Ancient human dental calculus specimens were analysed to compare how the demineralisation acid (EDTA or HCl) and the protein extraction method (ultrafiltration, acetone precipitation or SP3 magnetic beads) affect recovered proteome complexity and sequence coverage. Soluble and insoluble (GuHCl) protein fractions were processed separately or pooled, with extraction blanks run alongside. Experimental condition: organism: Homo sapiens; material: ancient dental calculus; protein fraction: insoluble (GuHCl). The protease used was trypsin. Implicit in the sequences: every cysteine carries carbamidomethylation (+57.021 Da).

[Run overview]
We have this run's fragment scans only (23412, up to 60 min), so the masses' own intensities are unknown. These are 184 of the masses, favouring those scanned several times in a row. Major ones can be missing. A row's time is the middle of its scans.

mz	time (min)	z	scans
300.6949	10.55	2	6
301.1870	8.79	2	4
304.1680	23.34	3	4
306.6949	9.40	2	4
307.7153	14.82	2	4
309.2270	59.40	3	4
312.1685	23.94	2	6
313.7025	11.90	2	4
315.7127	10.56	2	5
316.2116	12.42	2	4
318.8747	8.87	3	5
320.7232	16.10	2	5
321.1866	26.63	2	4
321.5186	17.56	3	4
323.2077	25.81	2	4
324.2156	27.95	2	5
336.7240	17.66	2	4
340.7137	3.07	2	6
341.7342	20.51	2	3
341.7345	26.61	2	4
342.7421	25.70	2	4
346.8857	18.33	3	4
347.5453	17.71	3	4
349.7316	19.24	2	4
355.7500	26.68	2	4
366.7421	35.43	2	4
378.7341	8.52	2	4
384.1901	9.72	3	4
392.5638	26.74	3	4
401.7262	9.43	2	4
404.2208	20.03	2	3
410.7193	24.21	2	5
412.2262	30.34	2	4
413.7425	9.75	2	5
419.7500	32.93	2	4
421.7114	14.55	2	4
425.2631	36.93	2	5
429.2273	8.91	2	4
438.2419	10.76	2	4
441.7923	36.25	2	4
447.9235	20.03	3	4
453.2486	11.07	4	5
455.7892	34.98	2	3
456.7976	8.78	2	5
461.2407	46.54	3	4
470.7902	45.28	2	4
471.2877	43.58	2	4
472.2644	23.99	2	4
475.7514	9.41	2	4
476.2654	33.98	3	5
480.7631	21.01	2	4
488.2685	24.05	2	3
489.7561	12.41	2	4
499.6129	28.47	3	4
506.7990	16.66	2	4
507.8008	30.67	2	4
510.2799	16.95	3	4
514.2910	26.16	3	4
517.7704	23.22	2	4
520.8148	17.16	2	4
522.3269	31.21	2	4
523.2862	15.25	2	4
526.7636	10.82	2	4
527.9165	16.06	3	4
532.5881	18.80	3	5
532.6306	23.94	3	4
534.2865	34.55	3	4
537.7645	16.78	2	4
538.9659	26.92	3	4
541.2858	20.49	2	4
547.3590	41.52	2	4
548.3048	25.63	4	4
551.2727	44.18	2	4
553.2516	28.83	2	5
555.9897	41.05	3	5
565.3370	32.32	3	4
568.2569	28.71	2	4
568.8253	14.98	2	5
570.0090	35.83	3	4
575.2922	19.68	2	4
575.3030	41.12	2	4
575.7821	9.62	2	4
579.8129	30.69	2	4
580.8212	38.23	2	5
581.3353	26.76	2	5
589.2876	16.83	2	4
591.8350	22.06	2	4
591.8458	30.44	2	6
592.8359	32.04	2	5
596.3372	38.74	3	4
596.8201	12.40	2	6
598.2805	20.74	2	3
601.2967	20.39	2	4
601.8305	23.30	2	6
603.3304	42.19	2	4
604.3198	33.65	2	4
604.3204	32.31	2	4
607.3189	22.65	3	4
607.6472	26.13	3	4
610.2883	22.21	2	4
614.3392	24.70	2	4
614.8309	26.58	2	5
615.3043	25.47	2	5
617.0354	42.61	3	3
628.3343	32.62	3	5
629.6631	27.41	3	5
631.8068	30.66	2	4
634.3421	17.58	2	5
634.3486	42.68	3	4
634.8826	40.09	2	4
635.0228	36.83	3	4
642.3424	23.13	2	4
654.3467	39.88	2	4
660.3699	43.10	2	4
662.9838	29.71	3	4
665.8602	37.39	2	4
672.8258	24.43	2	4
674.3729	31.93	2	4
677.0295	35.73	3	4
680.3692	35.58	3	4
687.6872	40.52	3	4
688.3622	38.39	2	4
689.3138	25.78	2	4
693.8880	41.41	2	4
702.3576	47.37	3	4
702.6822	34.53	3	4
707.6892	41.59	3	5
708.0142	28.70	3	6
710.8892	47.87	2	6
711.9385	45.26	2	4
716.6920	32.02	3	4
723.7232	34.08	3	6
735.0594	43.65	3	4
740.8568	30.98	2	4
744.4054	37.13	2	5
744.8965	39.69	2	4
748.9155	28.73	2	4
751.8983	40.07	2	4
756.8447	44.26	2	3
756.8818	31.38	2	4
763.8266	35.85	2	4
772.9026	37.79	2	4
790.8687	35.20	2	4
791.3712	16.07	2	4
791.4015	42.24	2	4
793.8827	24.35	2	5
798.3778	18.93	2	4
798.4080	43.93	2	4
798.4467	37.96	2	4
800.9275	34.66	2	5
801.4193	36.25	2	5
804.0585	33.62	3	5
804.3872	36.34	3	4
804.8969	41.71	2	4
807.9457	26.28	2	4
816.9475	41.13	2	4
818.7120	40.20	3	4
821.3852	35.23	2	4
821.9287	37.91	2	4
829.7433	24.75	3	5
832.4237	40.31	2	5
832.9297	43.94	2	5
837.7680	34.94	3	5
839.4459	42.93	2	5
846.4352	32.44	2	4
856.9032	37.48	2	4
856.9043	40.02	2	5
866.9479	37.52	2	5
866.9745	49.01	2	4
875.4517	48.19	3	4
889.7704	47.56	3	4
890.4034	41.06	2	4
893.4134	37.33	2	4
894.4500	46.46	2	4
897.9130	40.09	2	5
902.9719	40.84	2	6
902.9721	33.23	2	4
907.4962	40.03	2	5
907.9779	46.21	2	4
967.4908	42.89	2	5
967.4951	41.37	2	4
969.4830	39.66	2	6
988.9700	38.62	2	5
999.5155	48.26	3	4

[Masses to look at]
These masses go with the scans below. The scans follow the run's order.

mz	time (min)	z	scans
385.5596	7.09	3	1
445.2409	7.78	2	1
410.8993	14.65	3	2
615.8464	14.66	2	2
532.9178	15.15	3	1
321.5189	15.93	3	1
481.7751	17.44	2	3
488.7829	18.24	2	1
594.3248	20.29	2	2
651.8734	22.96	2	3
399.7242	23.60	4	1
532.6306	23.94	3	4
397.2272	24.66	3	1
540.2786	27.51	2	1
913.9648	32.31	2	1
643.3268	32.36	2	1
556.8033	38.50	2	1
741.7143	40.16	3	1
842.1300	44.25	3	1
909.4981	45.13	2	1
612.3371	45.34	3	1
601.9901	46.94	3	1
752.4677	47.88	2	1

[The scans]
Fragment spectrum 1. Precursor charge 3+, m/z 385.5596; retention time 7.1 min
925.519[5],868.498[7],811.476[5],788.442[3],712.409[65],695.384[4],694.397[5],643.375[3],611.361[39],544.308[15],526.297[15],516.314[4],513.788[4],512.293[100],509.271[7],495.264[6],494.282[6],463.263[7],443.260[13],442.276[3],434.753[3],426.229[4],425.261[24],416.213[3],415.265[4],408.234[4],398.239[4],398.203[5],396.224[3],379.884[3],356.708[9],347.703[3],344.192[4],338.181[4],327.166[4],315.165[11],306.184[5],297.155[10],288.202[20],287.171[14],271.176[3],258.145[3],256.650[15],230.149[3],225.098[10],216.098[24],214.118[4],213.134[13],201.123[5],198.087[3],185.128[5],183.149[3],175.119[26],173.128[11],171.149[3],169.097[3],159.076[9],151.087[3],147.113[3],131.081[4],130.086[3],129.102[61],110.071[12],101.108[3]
Interpreted peaks: y(1) +R at 175.12 | y(2) +L at 288.20 | y(3) +H at 425.26 | y(3)^2 at 213.13 | y(4) +S at 512.29 | y(4)^2 at 256.65 | y(5) +V at 611.36 | y(5)^2 at 306.18 | y(6) +T at 712.41 | y(6)^2 at 356.71 | y(10)^2 at 513.79 | b(5) at 443.26 | b(6) +T at 544.31 | b(7) +V at 643.38 | y(2)-NH3 at 271.18 | y(3)-NH3 at 408.23 | y(4)-H2O at 494.28 | y(4)-NH3 at 495.26 | y(6)-H2O at 694.40 | y(6)-NH3 at 695.38 | y(6)-H2O^2 at 347.70 | b(5)-NH3 at 426.23 | b(6)-H2O at 526.30 | a(1) at 101.11 | a(5) at 415.27 | a(6) at 516.31 | precursor-NH3^3 at 379.88 | TV-CO internal at 173.13 | TV internal at 201.12 | SH internal at 225.10 | SGGI internal at 315.17 | SHL internal at 338.18 | Imm-H at 110.07
Likeliest peptide: KSGGITVSHLR
Conf.: 99%

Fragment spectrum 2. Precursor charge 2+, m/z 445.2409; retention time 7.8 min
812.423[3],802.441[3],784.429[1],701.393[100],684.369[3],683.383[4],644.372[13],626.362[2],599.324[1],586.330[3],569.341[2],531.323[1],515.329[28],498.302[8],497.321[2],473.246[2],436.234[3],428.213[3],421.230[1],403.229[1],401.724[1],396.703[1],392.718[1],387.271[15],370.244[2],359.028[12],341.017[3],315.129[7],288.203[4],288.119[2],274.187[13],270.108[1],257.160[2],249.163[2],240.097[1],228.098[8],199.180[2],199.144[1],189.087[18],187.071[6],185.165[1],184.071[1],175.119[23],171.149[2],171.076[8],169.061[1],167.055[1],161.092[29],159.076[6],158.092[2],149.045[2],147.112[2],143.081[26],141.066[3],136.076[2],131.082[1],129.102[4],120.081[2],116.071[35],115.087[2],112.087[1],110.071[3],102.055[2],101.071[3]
Interpreted peaks: y(1) +R at 175.12 | y(2) +V at 274.19 | y(3) +I at 387.27 | y(4) +Q at 515.33 | y(5) +E at 644.37 | y(6) +G at 701.39 | y(7) +T at 802.44 | y(7)^2 at 401.72 | b(2) +ST at 189.09 | y(1)-NH3 at 158.09 | y(2)-NH3 at 257.16 | y(3)-NH3 at 370.24 | y(4)-H2O at 497.32 | y(4)-NH3 at 498.30 | y(5)-H2O at 626.36 | y(6)-H2O at 683.38 | y(6)-NH3 at 684.37 | y(7)-H2O at 784.43 | y(7)-H2O^2 at 392.72 | b(2)-H2O at 171.08 | b(3)-H2O at 228.10 | a(2) at 161.09 | precursor-H2O^2 at 436.23 | TG-CO internal at 131.08 | TG-H2O internal at 141.07 | TG internal at 159.08 | GE-H2O internal at 169.06 | GE internal at 187.07 | TGE-H2O internal at 270.11 | TGE internal at 288.12 | GEQ internal at 315.13 | GEQI internal at 428.21 | Imm-Q at 101.07 | Imm-E at 102.06 | Imm-R-NH3 at 112.09
Likeliest peptide: STGEQIVR
Conf.: 99%

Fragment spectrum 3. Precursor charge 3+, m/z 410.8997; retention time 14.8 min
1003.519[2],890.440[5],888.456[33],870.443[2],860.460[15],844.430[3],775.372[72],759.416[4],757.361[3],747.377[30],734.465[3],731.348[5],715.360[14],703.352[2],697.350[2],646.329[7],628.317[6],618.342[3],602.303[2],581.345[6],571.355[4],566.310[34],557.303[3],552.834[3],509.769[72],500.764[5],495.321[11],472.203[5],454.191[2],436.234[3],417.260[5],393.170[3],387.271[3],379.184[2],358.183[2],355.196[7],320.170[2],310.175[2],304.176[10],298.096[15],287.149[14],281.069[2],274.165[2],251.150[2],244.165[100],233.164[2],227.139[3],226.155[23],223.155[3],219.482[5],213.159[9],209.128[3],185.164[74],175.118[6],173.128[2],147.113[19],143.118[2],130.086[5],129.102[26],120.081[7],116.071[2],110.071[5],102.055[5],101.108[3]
Interpreted peaks: y(1) +K at 147.11 | y(2) +P at 244.17 | y(7) at 715.36 | y(7)^2 at 358.18 | y(8)^2 +R at 436.23 | y(9)^2 +F at 509.77 | y(10)^2 +I at 566.31 | b(2) +VI at 213.16 | y(1)-H2O at 129.10 | y(1)-NH3 at 130.09 | y(2)-H2O at 226.16 | y(2)-NH3 at 227.14 | y(3)-H2O at 355.20 | y(7)-H2O at 697.35 | y(9)-H2O^2 at 500.76 | y(10)-H2O^2 at 557.30 | a(2) at 185.16 | FR internal at 304.18 | IFR internal at 417.26 | PSGTE internal at 472.20 | Imm-K at 101.11 | Imm-E at 102.06 | Imm-F at 120.08
Likeliest peptide: VIFRPSGTEPK
Conf.: 99%

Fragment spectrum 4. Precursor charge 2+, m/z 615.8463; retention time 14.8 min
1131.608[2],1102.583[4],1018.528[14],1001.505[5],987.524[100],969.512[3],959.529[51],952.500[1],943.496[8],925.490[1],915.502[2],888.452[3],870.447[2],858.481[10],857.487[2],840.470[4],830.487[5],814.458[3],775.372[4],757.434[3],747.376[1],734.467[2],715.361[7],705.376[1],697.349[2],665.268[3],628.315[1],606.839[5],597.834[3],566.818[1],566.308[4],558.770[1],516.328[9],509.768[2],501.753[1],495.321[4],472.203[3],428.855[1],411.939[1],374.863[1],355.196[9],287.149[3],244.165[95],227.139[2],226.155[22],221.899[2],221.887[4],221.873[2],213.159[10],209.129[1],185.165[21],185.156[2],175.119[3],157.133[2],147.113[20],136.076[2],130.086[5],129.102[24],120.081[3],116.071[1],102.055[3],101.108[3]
Same neutral mass as scan 3, at another charge and at about the same time. Recurring here: scan 3's b(2), y(1), y(2), y(7), y(9)^2 and y(10)^2.
Interpreted peaks: y(1) +K at 147.11 | y(2) +P at 244.17 | y(7) at 715.36 | y(9) +FR at 1018.53 | y(9)^2 at 509.77 | y(10) +I at 1131.61 | y(10)^2 at 566.31 | b(2) +VI at 213.16 | b(4) +FR at 516.33 | b(7) +PSG at 757.43 | b(8) +T at 858.48 | b(9) +E at 987.52 | y(1)-H2O at 129.10 | y(1)-NH3 at 130.09 | y(2)-H2O at 226.16 | y(2)-NH3 at 227.14 | y(3)-H2O at 355.20 | y(7)-H2O at 697.35 | y(9)-NH3 at 1001.51 | b(8)-H2O at 840.47 | b(9)-H2O at 969.51 | a(2) at 185.17 | a(8) at 830.49 | a(9) at 959.53 | precursor-H2O^2 at 606.84 | PSGTE internal at 472.20 | Imm-K at 101.11 | Imm-E at 102.06 | Imm-F at 120.08
Likeliest peptide: VIFRPSGTEPK
Conf.: 99%

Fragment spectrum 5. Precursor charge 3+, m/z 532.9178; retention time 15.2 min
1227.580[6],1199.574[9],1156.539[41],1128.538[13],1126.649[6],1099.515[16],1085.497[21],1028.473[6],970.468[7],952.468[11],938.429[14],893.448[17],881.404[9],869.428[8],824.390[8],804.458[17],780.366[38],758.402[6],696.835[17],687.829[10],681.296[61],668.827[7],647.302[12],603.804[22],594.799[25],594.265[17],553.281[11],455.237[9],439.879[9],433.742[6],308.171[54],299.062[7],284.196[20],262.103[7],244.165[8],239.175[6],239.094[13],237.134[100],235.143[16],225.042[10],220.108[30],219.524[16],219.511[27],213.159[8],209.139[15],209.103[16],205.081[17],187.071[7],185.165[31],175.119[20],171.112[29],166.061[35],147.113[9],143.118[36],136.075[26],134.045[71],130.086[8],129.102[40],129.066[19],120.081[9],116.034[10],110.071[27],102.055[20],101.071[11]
Interpreted peaks: y(1) +D at 134.05 | y(2) +A at 205.08 | y(3) +G at 262.10 | b(2) +VH at 237.13 | b(3) +A at 308.17 | b(4) +F at 455.24 | b(11)^2 at 553.28 | b(12)^2 +T at 603.80 | b(14)^2 +EG at 696.84 | y(1)-H2O at 116.03 | y(2)-H2O at 187.07 | b(12)-H2O^2 at 594.80 | b(14)-H2O^2 at 687.83 | a(2) at 209.14 | Imm-E at 102.06 | Imm-H at 110.07 | Imm-F at 120.08
Likeliest peptide: VHAFGGPREPGTEGAD
Conf.: 99%

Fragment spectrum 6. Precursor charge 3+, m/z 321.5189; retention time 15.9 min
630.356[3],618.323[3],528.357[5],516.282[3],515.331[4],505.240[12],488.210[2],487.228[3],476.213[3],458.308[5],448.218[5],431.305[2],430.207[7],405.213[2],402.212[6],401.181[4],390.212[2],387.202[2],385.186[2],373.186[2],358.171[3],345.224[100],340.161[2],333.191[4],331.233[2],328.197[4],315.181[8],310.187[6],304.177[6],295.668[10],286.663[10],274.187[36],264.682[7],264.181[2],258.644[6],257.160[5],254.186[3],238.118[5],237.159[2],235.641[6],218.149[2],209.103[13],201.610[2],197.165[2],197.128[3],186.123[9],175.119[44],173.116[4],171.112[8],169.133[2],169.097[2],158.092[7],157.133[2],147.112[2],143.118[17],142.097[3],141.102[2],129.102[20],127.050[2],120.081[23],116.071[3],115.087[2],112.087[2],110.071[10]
Interpreted peaks: y(1) +R at 175.12 | y(2) +V at 274.19 | y(3) +A at 345.22 | y(3)^2 at 173.12 | y(4) +L at 458.31 | y(5) +G at 515.33 | y(6) +D at 630.36 | b(2) +GK at 186.12 | b(3) +F at 333.19 | b(4) +D at 448.22 | b(5) +G at 505.24 | b(6) +L at 618.32 | y(1)-NH3 at 158.09 | y(2)-NH3 at 257.16 | y(3)-NH3 at 328.20 | b(2)-NH3 at 169.10 | b(3)-H2O at 315.18 | b(4)-H2O at 430.21 | b(5)-H2O at 487.23 | b(5)-NH3 at 488.21 | GL-CO internal at 143.12 | GL internal at 171.11 | Imm-R-NH3 at 112.09 | Imm-F at 120.08
Likeliest peptide: GKFDGLAVR
Conf.: 99%

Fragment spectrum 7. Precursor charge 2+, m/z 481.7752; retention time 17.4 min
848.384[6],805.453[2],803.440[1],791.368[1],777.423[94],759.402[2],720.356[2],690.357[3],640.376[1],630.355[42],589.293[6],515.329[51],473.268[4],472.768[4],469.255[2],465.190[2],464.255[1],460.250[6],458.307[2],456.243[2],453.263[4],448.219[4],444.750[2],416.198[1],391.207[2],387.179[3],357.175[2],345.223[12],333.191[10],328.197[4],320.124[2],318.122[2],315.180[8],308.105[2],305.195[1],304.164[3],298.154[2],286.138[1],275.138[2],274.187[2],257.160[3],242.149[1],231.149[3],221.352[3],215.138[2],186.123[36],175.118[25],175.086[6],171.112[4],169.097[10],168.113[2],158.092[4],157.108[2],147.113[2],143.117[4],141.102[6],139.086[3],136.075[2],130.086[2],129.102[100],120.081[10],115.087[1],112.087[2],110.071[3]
The same neutral mass as scan 6, in a different charge state, but 2 min later. Recurring here: that scan's b(3), b(4), y(1), y(2), y(3), y(4), y(5) and y(6).
Interpreted peaks: y(1) +R at 175.12 | y(2) +V at 274.19 | y(3) +A at 345.22 | y(4) +L at 458.31 | y(5) +G at 515.33 | y(6) +D at 630.36 | y(7) +F at 777.42 | y(8)^2 +K at 453.26 | b(2) +GK at 186.12 | b(3) +F at 333.19 | b(4) +D at 448.22 | y(1)-H2O at 157.11 | y(1)-NH3 at 158.09 | y(2)-NH3 at 257.16 | y(3)-NH3 at 328.20 | y(8)-NH3^2 at 444.75 | b(2)-H2O at 168.11 | b(2)-NH3 at 169.10 | b(3)-H2O at 315.18 | a(3) at 305.20 | precursor-H2O^2 at 472.77 | GL-CO internal at 143.12 | GL internal at 171.11 | GLA internal at 242.15 | DGL internal at 286.14 | FDG internal at 320.12 | DGLA internal at 357.18 | Imm-R-NH3 at 112.09 | Imm-F at 120.08 | precursor-H2O^2 iso1 at 473.27
Likeliest peptide: GKFDGLAVR
Conf.: 99%

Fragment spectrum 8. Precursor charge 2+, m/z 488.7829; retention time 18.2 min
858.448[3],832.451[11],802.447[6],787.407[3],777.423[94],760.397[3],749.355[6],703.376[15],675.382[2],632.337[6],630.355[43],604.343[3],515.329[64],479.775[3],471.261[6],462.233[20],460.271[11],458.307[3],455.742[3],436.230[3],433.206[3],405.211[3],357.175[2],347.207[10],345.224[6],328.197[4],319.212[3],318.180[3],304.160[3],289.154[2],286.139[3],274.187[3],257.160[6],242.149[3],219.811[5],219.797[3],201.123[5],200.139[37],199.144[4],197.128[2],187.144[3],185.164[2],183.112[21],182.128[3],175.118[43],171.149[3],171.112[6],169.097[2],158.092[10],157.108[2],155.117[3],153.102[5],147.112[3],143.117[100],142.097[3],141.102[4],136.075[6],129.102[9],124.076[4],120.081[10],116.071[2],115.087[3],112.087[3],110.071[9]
Against scan 7, this peptide measures about 14.02 Da heavier. The peaks in common include scan 7's y(1), y(2), y(3), y(4), y(5), y(6) and y(7). Shifted by that mass, divided by the ion's charge: that scan's b(2) to 200.14, b(3) to 347.21, b(4) to 462.23, y(8)^2 to 460.27.
Interpreted peaks: y(1) +R at 175.12 | y(2) +V at 274.19 | y(3) +A at 345.22 | y(4) +L at 458.31 | y(5) +G at 515.33 | y(6) +D at 630.36 | y(7) +F at 777.42 | y(8)^2 +K[Methyl] at 460.27 | b(2) +GK[Methyl] at 200.14 | b(3) +F at 347.21 | b(4) +D at 462.23 | b(6) +GL at 632.34 | b(7) +A at 703.38 | b(8) +V at 802.45 | y(1)-H2O at 157.11 | y(1)-NH3 at 158.09 | y(2)-NH3 at 257.16 | y(3)-NH3 at 328.20 | y(7)-NH3 at 760.40 | b(2)-H2O at 182.13 | b(2)-NH3 at 183.11 | a(3) at 319.21 | a(6) at 604.34 | a(7) at 675.38 | precursor-H2O^2 at 479.78 | GL-CO internal at 143.12 | GL internal at 171.11 | GLA internal at 242.15 | DGL internal at 286.14 | DGLA internal at 357.18 | K[Methyl]FD internal at 405.21 | FDGL internal at 433.21 | Imm-R-NH3 at 112.09 | Imm-F at 120.08
Likeliest peptide: GK[Methyl]FDGLAVR
Conf.: 90%

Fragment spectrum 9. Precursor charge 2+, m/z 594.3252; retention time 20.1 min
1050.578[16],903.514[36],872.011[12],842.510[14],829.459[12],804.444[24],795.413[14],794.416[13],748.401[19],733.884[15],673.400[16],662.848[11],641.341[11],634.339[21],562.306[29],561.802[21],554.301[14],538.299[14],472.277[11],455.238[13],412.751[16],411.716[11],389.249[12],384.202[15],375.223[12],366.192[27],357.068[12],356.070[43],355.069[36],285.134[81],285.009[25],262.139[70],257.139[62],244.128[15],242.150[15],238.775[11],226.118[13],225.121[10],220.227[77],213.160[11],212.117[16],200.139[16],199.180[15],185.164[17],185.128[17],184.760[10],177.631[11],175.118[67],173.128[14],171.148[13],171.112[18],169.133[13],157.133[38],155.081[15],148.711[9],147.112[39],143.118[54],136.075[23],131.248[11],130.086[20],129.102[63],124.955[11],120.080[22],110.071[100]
Interpreted peaks: y(1) +K at 147.11 | y(2) +D at 262.14 | y(3) +L at 375.22 | y(6) +STA at 634.34 | y(8) +AV at 804.44 | y(9) +V at 903.51 | y(10) +F at 1050.58 | b(2) +HF at 285.13 | b(3) +V at 384.20 | b(4) +A at 455.24 | b(6) +VS at 641.34 | y(1)-H2O at 129.10 | y(1)-NH3 at 130.09 | y(2)-H2O at 244.13 | b(3)-H2O at 366.19 | b(8)-H2O at 795.41 | a(2) at 257.14 | Imm-H at 110.07 | Imm-F at 120.08
Likeliest peptide: HFVAVSTALDK
Conf.: 99%

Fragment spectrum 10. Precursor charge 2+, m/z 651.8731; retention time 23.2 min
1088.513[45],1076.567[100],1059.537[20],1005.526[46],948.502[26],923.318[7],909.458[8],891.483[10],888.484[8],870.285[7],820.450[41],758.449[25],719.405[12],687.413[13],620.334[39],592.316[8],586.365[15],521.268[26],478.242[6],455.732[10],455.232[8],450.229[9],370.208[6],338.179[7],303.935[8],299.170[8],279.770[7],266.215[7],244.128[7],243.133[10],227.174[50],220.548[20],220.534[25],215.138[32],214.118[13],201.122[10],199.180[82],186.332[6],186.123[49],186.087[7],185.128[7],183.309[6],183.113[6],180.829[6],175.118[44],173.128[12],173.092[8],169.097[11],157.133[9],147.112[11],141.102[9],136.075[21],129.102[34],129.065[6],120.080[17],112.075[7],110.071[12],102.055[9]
Interpreted peaks: y(1) +R at 175.12 | y(4) +TSS at 450.23 | y(5) +A at 521.27 | y(6) +V at 620.33 | y(7) +V at 719.41 | y(8) +T at 820.45 | y(9) +A at 891.48 | y(10) +G at 948.50 | y(11) +G at 1005.53 | y(12) +A at 1076.57 | b(2) +LL at 227.17 | y(12)-NH3 at 1059.54 | a(2) at 199.18 | AG internal at 129.07 | LA-CO internal at 157.13 | AT internal at 173.09 | TV-CO internal at 173.13 | TV-H2O internal at 183.11 | LA internal at 185.13 | AGG internal at 186.09 | TV internal at 201.12 | LAGG internal at 299.17
Likeliest peptide: LLAGGATVVATSSR
Conf.: 99%

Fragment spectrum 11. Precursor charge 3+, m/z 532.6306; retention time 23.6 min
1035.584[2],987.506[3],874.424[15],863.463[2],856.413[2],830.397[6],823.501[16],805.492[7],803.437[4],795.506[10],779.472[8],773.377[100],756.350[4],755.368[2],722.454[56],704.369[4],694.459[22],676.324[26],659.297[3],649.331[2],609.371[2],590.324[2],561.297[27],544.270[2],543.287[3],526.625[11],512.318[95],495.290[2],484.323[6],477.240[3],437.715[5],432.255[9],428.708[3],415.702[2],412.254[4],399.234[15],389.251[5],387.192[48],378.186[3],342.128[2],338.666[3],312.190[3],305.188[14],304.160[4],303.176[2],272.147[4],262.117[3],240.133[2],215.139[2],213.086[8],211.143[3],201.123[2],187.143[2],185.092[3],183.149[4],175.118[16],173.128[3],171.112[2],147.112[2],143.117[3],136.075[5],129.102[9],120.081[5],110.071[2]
Interpreted peaks: y(1) +R at 175.12 | y(2) +E at 304.16 | y(3) +K at 432.26 | y(4) +E at 561.30 | y(5) +D at 676.32 | y(5)^2 at 338.67 | y(6) +P at 773.38 | y(6)^2 at 387.19 | y(7) +T at 874.42 | y(7)^2 at 437.72 | y(8) +L at 987.51 | b(3) +RLE at 399.23 | b(4) +L at 512.32 | b(5) +P at 609.37 | b(5)^2 at 305.19 | b(6) +L at 722.45 | b(7) +T at 823.50 | b(7)^2 at 412.25 | b(9) +PD at 1035.58 | y(4)-H2O at 543.29 | y(4)-NH3 at 544.27 | y(4)-H2O^2 at 272.15 | y(5)-NH3 at 659.30 | y(6)-H2O at 755.37 | y(6)-NH3 at 756.35 | y(6)-H2O^2 at 378.19 | y(7)-H2O at 856.41 | y(7)-H2O^2 at 428.71 | y(10)-H2O^2 at 590.32 | b(4)-NH3 at 495.29 | b(7)-H2O at 805.49 | a(4) at 484.32 | a(6) at 694.46 | a(7) at 795.51 | precursor-H2O^3 at 526.63 | LP-CO internal at 183.15 | PD-CO internal at 185.09 | LT-CO internal at 187.14 | LP internal at 211.14 | PD internal at 213.09 | LT internal at 215.14 | PLT internal at 312.19 | PDE internal at 342.13
Likeliest peptide: RLELPLTPDEKER
Conf.: 99%

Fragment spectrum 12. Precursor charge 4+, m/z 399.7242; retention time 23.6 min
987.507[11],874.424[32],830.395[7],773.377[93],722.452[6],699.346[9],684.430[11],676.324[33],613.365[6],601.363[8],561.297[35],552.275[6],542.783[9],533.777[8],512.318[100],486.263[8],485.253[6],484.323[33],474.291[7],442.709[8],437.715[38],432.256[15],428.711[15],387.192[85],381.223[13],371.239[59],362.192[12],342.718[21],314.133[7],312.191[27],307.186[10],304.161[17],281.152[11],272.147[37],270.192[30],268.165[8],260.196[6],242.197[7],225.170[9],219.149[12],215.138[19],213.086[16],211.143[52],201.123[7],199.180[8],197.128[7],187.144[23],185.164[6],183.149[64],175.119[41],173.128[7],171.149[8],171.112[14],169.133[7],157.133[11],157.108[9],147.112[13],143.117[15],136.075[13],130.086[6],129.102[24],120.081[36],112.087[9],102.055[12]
Same neutral mass as scan 11, in a different charge state and at about the same time. The peaks in common include that scan's y(3), y(4), y(5), y(6), y(6)^2, y(7), y(7)^2 and y(8).
Interpreted peaks: y(1) +R at 175.12 | y(2) +E at 304.16 | y(3) +K at 432.26 | y(4) +E at 561.30 | y(4)^2 at 281.15 | y(5) +D at 676.32 | y(6) +P at 773.38 | y(6)^2 at 387.19 | y(7) +T at 874.42 | y(7)^2 at 437.72 | y(8) +L at 987.51 | y(9)^2 +P at 542.78 | y(9)^3 at 362.19 | b(2) +RL at 270.19 | b(4) +EL at 512.32 | b(6) +PL at 722.45 | y(1)-H2O at 157.11 | y(4)-H2O^2 at 272.15 | y(7)-H2O^2 at 428.71 | y(8)-H2O^2 at 485.25 | y(9)-H2O^2 at 533.78 | b(3)-H2O at 381.22 | a(2) at 242.20 | a(3) at 371.24 | a(4) at 484.32 | LP-CO internal at 183.15 | LT-CO internal at 187.14 | LT-H2O internal at 197.13 | LP internal at 211.14 | PD internal at 213.09 | LT internal at 215.14 | PLT internal at 312.19 | TPD internal at 314.13 | Imm-E at 102.06 | Imm-R-NH3 at 112.09
Likeliest peptide: RLELPLTPDEKER
Conf.: 99%

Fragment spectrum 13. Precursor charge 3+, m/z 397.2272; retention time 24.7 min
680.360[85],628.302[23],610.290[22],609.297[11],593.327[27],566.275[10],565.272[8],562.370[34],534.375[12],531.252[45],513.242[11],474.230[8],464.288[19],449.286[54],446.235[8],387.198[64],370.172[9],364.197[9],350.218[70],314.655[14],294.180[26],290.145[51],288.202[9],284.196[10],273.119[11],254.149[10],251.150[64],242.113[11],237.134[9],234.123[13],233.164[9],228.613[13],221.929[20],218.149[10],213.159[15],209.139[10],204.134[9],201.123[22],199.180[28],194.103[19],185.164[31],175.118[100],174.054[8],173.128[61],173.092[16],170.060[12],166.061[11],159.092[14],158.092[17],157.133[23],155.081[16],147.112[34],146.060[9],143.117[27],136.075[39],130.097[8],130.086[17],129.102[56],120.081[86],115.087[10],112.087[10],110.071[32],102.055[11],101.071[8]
Interpreted peaks: y(1) +R at 175.12 | y(2) +N[Deamidated] at 290.15 | y(3) +P at 387.20 | y(3)^2 at 194.10 | y(4) +S at 474.23 | y(5) +G at 531.25 | y(6) +P at 628.30 | y(6)^2 at 314.66 | b(2) +LH at 251.15 | b(3) +V at 350.22 | b(4) +V at 449.29 | b(5) +L at 562.37 | y(1)-NH3 at 158.09 | y(2)-NH3 at 273.12 | y(3)-NH3 at 370.17 | y(4)-H2O^2 at 228.61 | y(5)-H2O at 513.24 | y(6)-H2O at 610.29 | a(5) at 534.38 | PG internal at 155.08 | VL-CO internal at 185.16 | HV-CO internal at 209.14 | VL internal at 213.16 | HV internal at 237.13 | PGS internal at 242.11 | Imm-H at 110.07 | Imm-R-NH3 at 112.09
Likeliest peptide: LHVVLPGSPN[Deamidated]R
Conf.: 99%

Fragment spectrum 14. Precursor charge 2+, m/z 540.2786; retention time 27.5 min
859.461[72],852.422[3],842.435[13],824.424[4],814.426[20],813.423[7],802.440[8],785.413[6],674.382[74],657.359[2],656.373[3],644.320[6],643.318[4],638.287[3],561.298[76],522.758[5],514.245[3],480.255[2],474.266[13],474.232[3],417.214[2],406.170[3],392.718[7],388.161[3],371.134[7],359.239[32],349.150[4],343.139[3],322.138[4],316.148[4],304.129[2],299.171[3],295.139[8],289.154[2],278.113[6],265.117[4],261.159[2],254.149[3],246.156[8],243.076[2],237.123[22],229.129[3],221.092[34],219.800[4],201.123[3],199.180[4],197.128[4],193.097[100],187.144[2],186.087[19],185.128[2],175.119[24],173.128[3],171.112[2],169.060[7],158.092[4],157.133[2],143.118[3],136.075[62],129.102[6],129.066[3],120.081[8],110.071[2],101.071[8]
Interpreted peaks: y(1) +R at 175.12 | y(2) +A at 246.16 | y(3) +L at 359.24 | y(4) +D at 474.27 | y(5) +S at 561.30 | y(6) +L at 674.38 | y(7) +Q at 802.44 | y(8) +G at 859.46 | b(2) +GY at 221.09 | b(3) +G at 278.11 | b(4) +Q at 406.17 | y(1)-NH3 at 158.09 | y(2)-NH3 at 229.13 | y(6)-H2O at 656.37 | y(6)-NH3 at 657.36 | y(7)-NH3 at 785.41 | y(7)-H2O^2 at 392.72 | y(8)-NH3 at 842.44 | b(4)-H2O at 388.16 | a(2) at 193.10 | LA-CO internal at 157.13 | LS-CO internal at 173.13 | LA internal at 185.13 | GQ internal at 186.09 | LS internal at 201.12 | GQL internal at 299.17 | LSD internal at 316.15 | YGQ internal at 349.15 | Imm-Q at 101.07 | Imm-Y at 136.08
Likeliest peptide: GYGQLSDLAR
Conf.: 99%

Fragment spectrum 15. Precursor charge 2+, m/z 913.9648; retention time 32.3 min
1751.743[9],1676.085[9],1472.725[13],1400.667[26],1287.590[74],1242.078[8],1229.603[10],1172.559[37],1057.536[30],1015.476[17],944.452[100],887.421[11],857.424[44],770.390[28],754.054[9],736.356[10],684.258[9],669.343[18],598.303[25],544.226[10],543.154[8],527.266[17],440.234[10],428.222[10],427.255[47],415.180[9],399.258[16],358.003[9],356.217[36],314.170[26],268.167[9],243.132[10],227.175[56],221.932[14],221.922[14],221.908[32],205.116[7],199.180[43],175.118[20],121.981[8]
Interpreted peaks: y(1) +R at 175.12 | y(3) +HQ at 440.23 | y(4) +S at 527.27 | y(5) +A at 598.30 | y(6) +A at 669.34 | y(8) +ST at 857.42 | y(9) +S at 944.45 | y(11) +DI at 1172.56 | y(12) +D at 1287.59 | y(13) +I at 1400.67 | y(14)^2 +A at 736.36 | b(2) +IL at 227.18 | b(3) +E at 356.22 | b(4) +A at 427.26 | b(7) +IDD at 770.39 | b(10) +ISS at 1057.54 | a(2) at 199.18 | a(4) at 399.26 | LE internal at 243.13 | LEA internal at 314.17 | AIDD internal at 415.18
Likeliest peptide: ILEAIDDISSTAASHQR
Conf.: 99%

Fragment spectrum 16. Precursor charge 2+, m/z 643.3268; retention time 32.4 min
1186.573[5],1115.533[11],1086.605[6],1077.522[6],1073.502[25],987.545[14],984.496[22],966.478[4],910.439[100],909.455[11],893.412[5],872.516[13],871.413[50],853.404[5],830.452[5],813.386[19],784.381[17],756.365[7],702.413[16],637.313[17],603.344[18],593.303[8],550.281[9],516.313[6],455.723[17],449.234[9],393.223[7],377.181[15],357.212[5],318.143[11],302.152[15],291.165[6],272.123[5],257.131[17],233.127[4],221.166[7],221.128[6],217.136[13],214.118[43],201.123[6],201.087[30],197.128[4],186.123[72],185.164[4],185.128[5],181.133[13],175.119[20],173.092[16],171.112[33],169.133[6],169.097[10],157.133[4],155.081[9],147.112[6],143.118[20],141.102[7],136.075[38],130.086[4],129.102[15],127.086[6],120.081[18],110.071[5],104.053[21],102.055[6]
Interpreted peaks: y(1) +K at 147.11 | y(3) +SG at 291.17 | y(5) +GT at 449.23 | y(6) +T at 550.28 | y(7) +S at 637.31 | y(8) +F at 784.38 | y(9) +S at 871.41 | y(10) +L at 984.50 | y(11) +M at 1115.53 | y(12) +A at 1186.57 | b(2) +VA at 171.11 | b(3) +M at 302.15 | y(1)-H2O at 129.10 | y(1)-NH3 at 130.09 | y(2)-H2O at 186.12 | y(9)-H2O at 853.40 | y(10)-H2O at 966.48 | a(2) at 143.12 | Imm-M at 104.05 | Imm-F at 120.08
Likeliest peptide: VAMLSFSTGTSGK
Conf.: 99%

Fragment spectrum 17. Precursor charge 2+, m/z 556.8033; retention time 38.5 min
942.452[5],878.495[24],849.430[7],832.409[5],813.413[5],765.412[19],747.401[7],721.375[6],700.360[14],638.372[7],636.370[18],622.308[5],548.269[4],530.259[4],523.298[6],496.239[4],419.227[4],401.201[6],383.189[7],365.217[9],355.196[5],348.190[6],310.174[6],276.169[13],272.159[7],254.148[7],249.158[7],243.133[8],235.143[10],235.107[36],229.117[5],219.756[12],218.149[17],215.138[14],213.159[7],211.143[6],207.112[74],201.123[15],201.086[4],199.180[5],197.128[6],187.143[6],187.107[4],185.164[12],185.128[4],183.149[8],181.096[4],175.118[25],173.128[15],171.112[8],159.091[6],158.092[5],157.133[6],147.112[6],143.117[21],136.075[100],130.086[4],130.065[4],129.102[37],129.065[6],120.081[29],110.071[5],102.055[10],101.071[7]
Interpreted peaks: y(2) +KA at 218.15 | y(3) +F at 365.22 | y(6) +GTL at 636.37 | y(7) +E at 765.41 | y(8) +L at 878.50 | b(2) +AY at 235.11 | b(3) +L at 348.19 | y(2)-NH3 at 201.12 | y(6)-NH3^2 at 310.17 | y(7)-H2O at 747.40 | a(2) at 207.11 | TL-CO internal at 187.14 | TL-H2O internal at 197.13 | TL internal at 215.14 | LE internal at 243.13 | GTL-H2O internal at 254.15 | GTL internal at 272.16 | FK internal at 276.17 | LEGT internal at 401.20 | GTLF internal at 419.23 | Imm-E at 102.06 | Imm-F at 120.08 | Imm-Y at 136.08
Likeliest peptide: AYLEGTLFKA
Conf.: 40%
Next best: AYIEGTLFKA (prob. 40%)

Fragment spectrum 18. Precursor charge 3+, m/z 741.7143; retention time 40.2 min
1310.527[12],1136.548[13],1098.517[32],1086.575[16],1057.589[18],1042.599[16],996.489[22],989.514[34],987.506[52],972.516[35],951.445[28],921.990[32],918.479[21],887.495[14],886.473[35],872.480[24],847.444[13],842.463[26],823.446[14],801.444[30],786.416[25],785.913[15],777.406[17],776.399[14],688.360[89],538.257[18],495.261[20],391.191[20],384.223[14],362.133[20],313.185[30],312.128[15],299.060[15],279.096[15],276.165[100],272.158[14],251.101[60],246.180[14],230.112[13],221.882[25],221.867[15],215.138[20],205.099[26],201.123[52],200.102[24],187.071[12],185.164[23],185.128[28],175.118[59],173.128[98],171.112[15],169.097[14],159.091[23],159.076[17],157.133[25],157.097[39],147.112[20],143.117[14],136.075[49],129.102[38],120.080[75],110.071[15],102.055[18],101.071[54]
Interpreted peaks: y(1) +R at 175.12 | y(6) at 688.36 | y(7) +L at 801.44 | y(8) +A at 872.48 | y(9) +N[Deamidated] at 987.51 | y(10) +V at 1086.58 | b(6) at 776.40 | b(7) +A at 847.44 | b(8) +A at 918.48 | b(9) +A at 989.51 | b(9)^2 at 495.26 | b(10) +M[Oxidation] at 1136.55 | Imm-E at 102.06 | Imm-F at 120.08 | b(6) iso1 at 777.41
Likeliest peptide: LFRPFDAAAM[Oxidation]VN[Deamidated]ALPSTVER as its M+1 isotope
Conf.: 90%

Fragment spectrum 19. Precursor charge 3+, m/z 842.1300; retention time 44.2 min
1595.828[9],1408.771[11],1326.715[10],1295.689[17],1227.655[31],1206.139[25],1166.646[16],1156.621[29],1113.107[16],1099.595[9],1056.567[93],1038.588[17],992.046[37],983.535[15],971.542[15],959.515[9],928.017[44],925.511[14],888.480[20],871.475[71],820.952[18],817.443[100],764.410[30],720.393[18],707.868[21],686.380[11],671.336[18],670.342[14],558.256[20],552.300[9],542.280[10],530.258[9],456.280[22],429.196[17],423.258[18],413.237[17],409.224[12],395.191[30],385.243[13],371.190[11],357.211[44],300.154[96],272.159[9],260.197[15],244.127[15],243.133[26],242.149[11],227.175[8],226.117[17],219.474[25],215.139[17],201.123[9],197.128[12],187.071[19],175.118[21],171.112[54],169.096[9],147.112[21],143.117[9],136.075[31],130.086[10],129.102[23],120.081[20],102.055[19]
Interpreted peaks: no assignments
Likeliest peptide: unassigned

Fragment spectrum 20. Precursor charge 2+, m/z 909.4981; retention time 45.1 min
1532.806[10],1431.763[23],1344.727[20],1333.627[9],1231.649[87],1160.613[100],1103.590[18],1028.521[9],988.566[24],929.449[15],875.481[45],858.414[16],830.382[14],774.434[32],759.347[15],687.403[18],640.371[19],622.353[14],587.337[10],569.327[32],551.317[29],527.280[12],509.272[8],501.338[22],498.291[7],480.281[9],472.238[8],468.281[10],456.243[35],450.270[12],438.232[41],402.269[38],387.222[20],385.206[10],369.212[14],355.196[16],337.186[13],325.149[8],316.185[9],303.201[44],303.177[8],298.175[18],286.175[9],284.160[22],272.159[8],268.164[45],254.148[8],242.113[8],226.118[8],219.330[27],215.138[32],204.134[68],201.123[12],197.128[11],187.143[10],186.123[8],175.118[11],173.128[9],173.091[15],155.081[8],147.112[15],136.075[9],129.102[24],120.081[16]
Interpreted peaks: no assignments
Likeliest peptide: no reliable match

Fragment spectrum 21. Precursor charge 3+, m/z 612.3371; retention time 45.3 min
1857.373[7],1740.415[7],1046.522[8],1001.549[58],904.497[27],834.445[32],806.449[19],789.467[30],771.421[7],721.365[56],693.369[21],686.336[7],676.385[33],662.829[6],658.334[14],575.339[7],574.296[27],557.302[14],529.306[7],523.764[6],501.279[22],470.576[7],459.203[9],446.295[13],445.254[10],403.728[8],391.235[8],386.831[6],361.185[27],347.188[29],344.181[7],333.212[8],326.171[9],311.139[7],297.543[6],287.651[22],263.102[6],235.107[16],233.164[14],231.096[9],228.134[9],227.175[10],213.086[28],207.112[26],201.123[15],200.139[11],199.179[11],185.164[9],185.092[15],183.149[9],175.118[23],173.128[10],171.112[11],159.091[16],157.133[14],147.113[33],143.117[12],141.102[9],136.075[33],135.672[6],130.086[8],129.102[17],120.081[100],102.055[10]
Interpreted peaks: y(1) +K at 147.11 | y(3) +SV at 333.21 | y(4) +L at 446.30 | y(5) +E at 575.34 | y(6) +T at 676.39 | y(7) +L at 789.47 | y(8) +D at 904.50 | y(9) +P at 1001.55 | y(9)^2 at 501.28 | b(4) at 445.25 | b(5) +E at 574.30 | b(5)^2 at 287.65 | b(6) +F at 721.37 | b(6)^2 at 361.19 | b(7) +L at 834.45 | b(9) +PD at 1046.52 | b(9)^2 at 523.76 | y(1)-H2O at 129.10 | y(1)-NH3 at 130.09 | a(6) at 693.37 | a(7) at 806.45 | LS-CO internal at 173.13 | PD-CO internal at 185.09 | LS internal at 201.12 | PD internal at 213.09 | TE internal at 231.10 | LPD internal at 326.17 | LTE internal at 344.18 | Imm-E at 102.06 | Imm-F at 120.08
Likeliest peptide: PPLHEFLPDLTELSVK
Conf.: 99%

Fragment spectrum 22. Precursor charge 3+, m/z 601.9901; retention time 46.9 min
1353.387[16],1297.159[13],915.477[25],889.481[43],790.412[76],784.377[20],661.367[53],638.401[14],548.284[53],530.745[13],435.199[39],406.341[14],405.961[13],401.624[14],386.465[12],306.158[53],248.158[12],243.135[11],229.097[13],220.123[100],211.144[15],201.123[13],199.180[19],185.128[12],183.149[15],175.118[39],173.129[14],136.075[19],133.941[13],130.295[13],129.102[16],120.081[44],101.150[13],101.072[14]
Interpreted peaks: y(1) +R at 175.12 | y(2) +M at 306.16 | y(3) +E at 435.20 | y(4) +L at 548.28 | y(5) +L at 661.37 | y(6) +E at 790.41 | y(7) +V at 889.48 | b(9) at 915.48 | b(8)-H2O at 784.38 | SL-CO internal at 173.13 | SL internal at 201.12 | EL internal at 243.14
Likeliest peptide: EKGLTGESLVELLEMR
Conf.: 90%

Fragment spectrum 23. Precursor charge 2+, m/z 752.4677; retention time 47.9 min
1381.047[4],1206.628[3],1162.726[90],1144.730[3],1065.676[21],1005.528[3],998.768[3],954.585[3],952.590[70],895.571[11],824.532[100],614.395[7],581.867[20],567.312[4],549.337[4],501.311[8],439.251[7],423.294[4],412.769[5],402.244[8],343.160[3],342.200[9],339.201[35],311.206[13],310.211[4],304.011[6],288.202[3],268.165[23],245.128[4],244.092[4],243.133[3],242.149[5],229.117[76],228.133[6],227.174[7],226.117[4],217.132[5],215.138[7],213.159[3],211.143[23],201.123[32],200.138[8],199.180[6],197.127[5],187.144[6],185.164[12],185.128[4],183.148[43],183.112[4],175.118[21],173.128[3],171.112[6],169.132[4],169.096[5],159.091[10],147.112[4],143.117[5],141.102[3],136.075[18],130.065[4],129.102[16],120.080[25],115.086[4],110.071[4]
Interpreted peaks: y(1) +R at 175.12 | y(2) +L at 288.20 | y(4) +GG at 402.24 | y(5) +V at 501.31 | y(6) +L at 614.40 | y(8) +PL at 824.53 | y(8)^2 at 412.77 | y(9) +A at 895.57 | y(10) +G at 952.59 | y(11) +L at 1065.68 | y(12) +P at 1162.73 | y(12)^2 at 581.87 | b(2) +VE at 229.12 | b(3) +I at 342.20 | b(4) +P at 439.25 | a(2) at 201.12 | AP-CO internal at 141.10 | LG-CO internal at 143.12 | AP internal at 169.10 | LG internal at 171.11 | IP-CO internal at 183.15 | LV-CO internal at 185.16 | LL-CO internal at 199.18 | IP internal at 211.14 | LV internal at 213.16 | EI-CO internal at 215.14 | GAP internal at 226.12 | LL internal at 227.17 | GGL internal at 228.13 | LGA internal at 242.15 | EI internal at 243.13 | PLG internal at 268.17 | PLGA internal at 339.20 | PLLV internal at 423.29 | PLGAPL internal at 549.34
Likeliest peptide: VEIPLGAPLLVGGLR
Conf.: 99%

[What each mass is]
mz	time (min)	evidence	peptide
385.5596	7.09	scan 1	KSGGITVSHLR
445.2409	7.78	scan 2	STGEQIVR
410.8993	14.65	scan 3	VIFRPSGTEPK
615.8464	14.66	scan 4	VIFRPSGTEPK
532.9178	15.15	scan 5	VHAFGGPREPGTEGAD
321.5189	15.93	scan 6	GKFDGLAVR
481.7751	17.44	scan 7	GKFDGLAVR
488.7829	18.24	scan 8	GK[Methyl]FDGLAVR
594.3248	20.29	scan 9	HFVAVSTALDK
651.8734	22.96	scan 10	LLAGGATVVATSSR
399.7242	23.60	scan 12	RLELPLTPDEKER
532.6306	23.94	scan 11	RLELPLTPDEKER
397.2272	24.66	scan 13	LHVVLPGSPN[Deamidated]R
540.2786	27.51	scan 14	GYGQLSDLAR
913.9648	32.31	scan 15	ILEAIDDISSTAASHQR
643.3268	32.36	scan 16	VAMLSFSTGTSGK
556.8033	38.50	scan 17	AYLEGTLFKA (only a guess)
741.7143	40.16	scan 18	LFRPFDAAAM[Oxidation]VN[Deamidated]ALPSTVER as its M+1 isotope
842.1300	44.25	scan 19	unassigned
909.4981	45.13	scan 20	unassigned
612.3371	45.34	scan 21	PPLHEFLPDLTELSVK
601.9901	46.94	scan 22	EKGLTGESLVELLEMR
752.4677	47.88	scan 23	VEIPLGAPLLVGGLR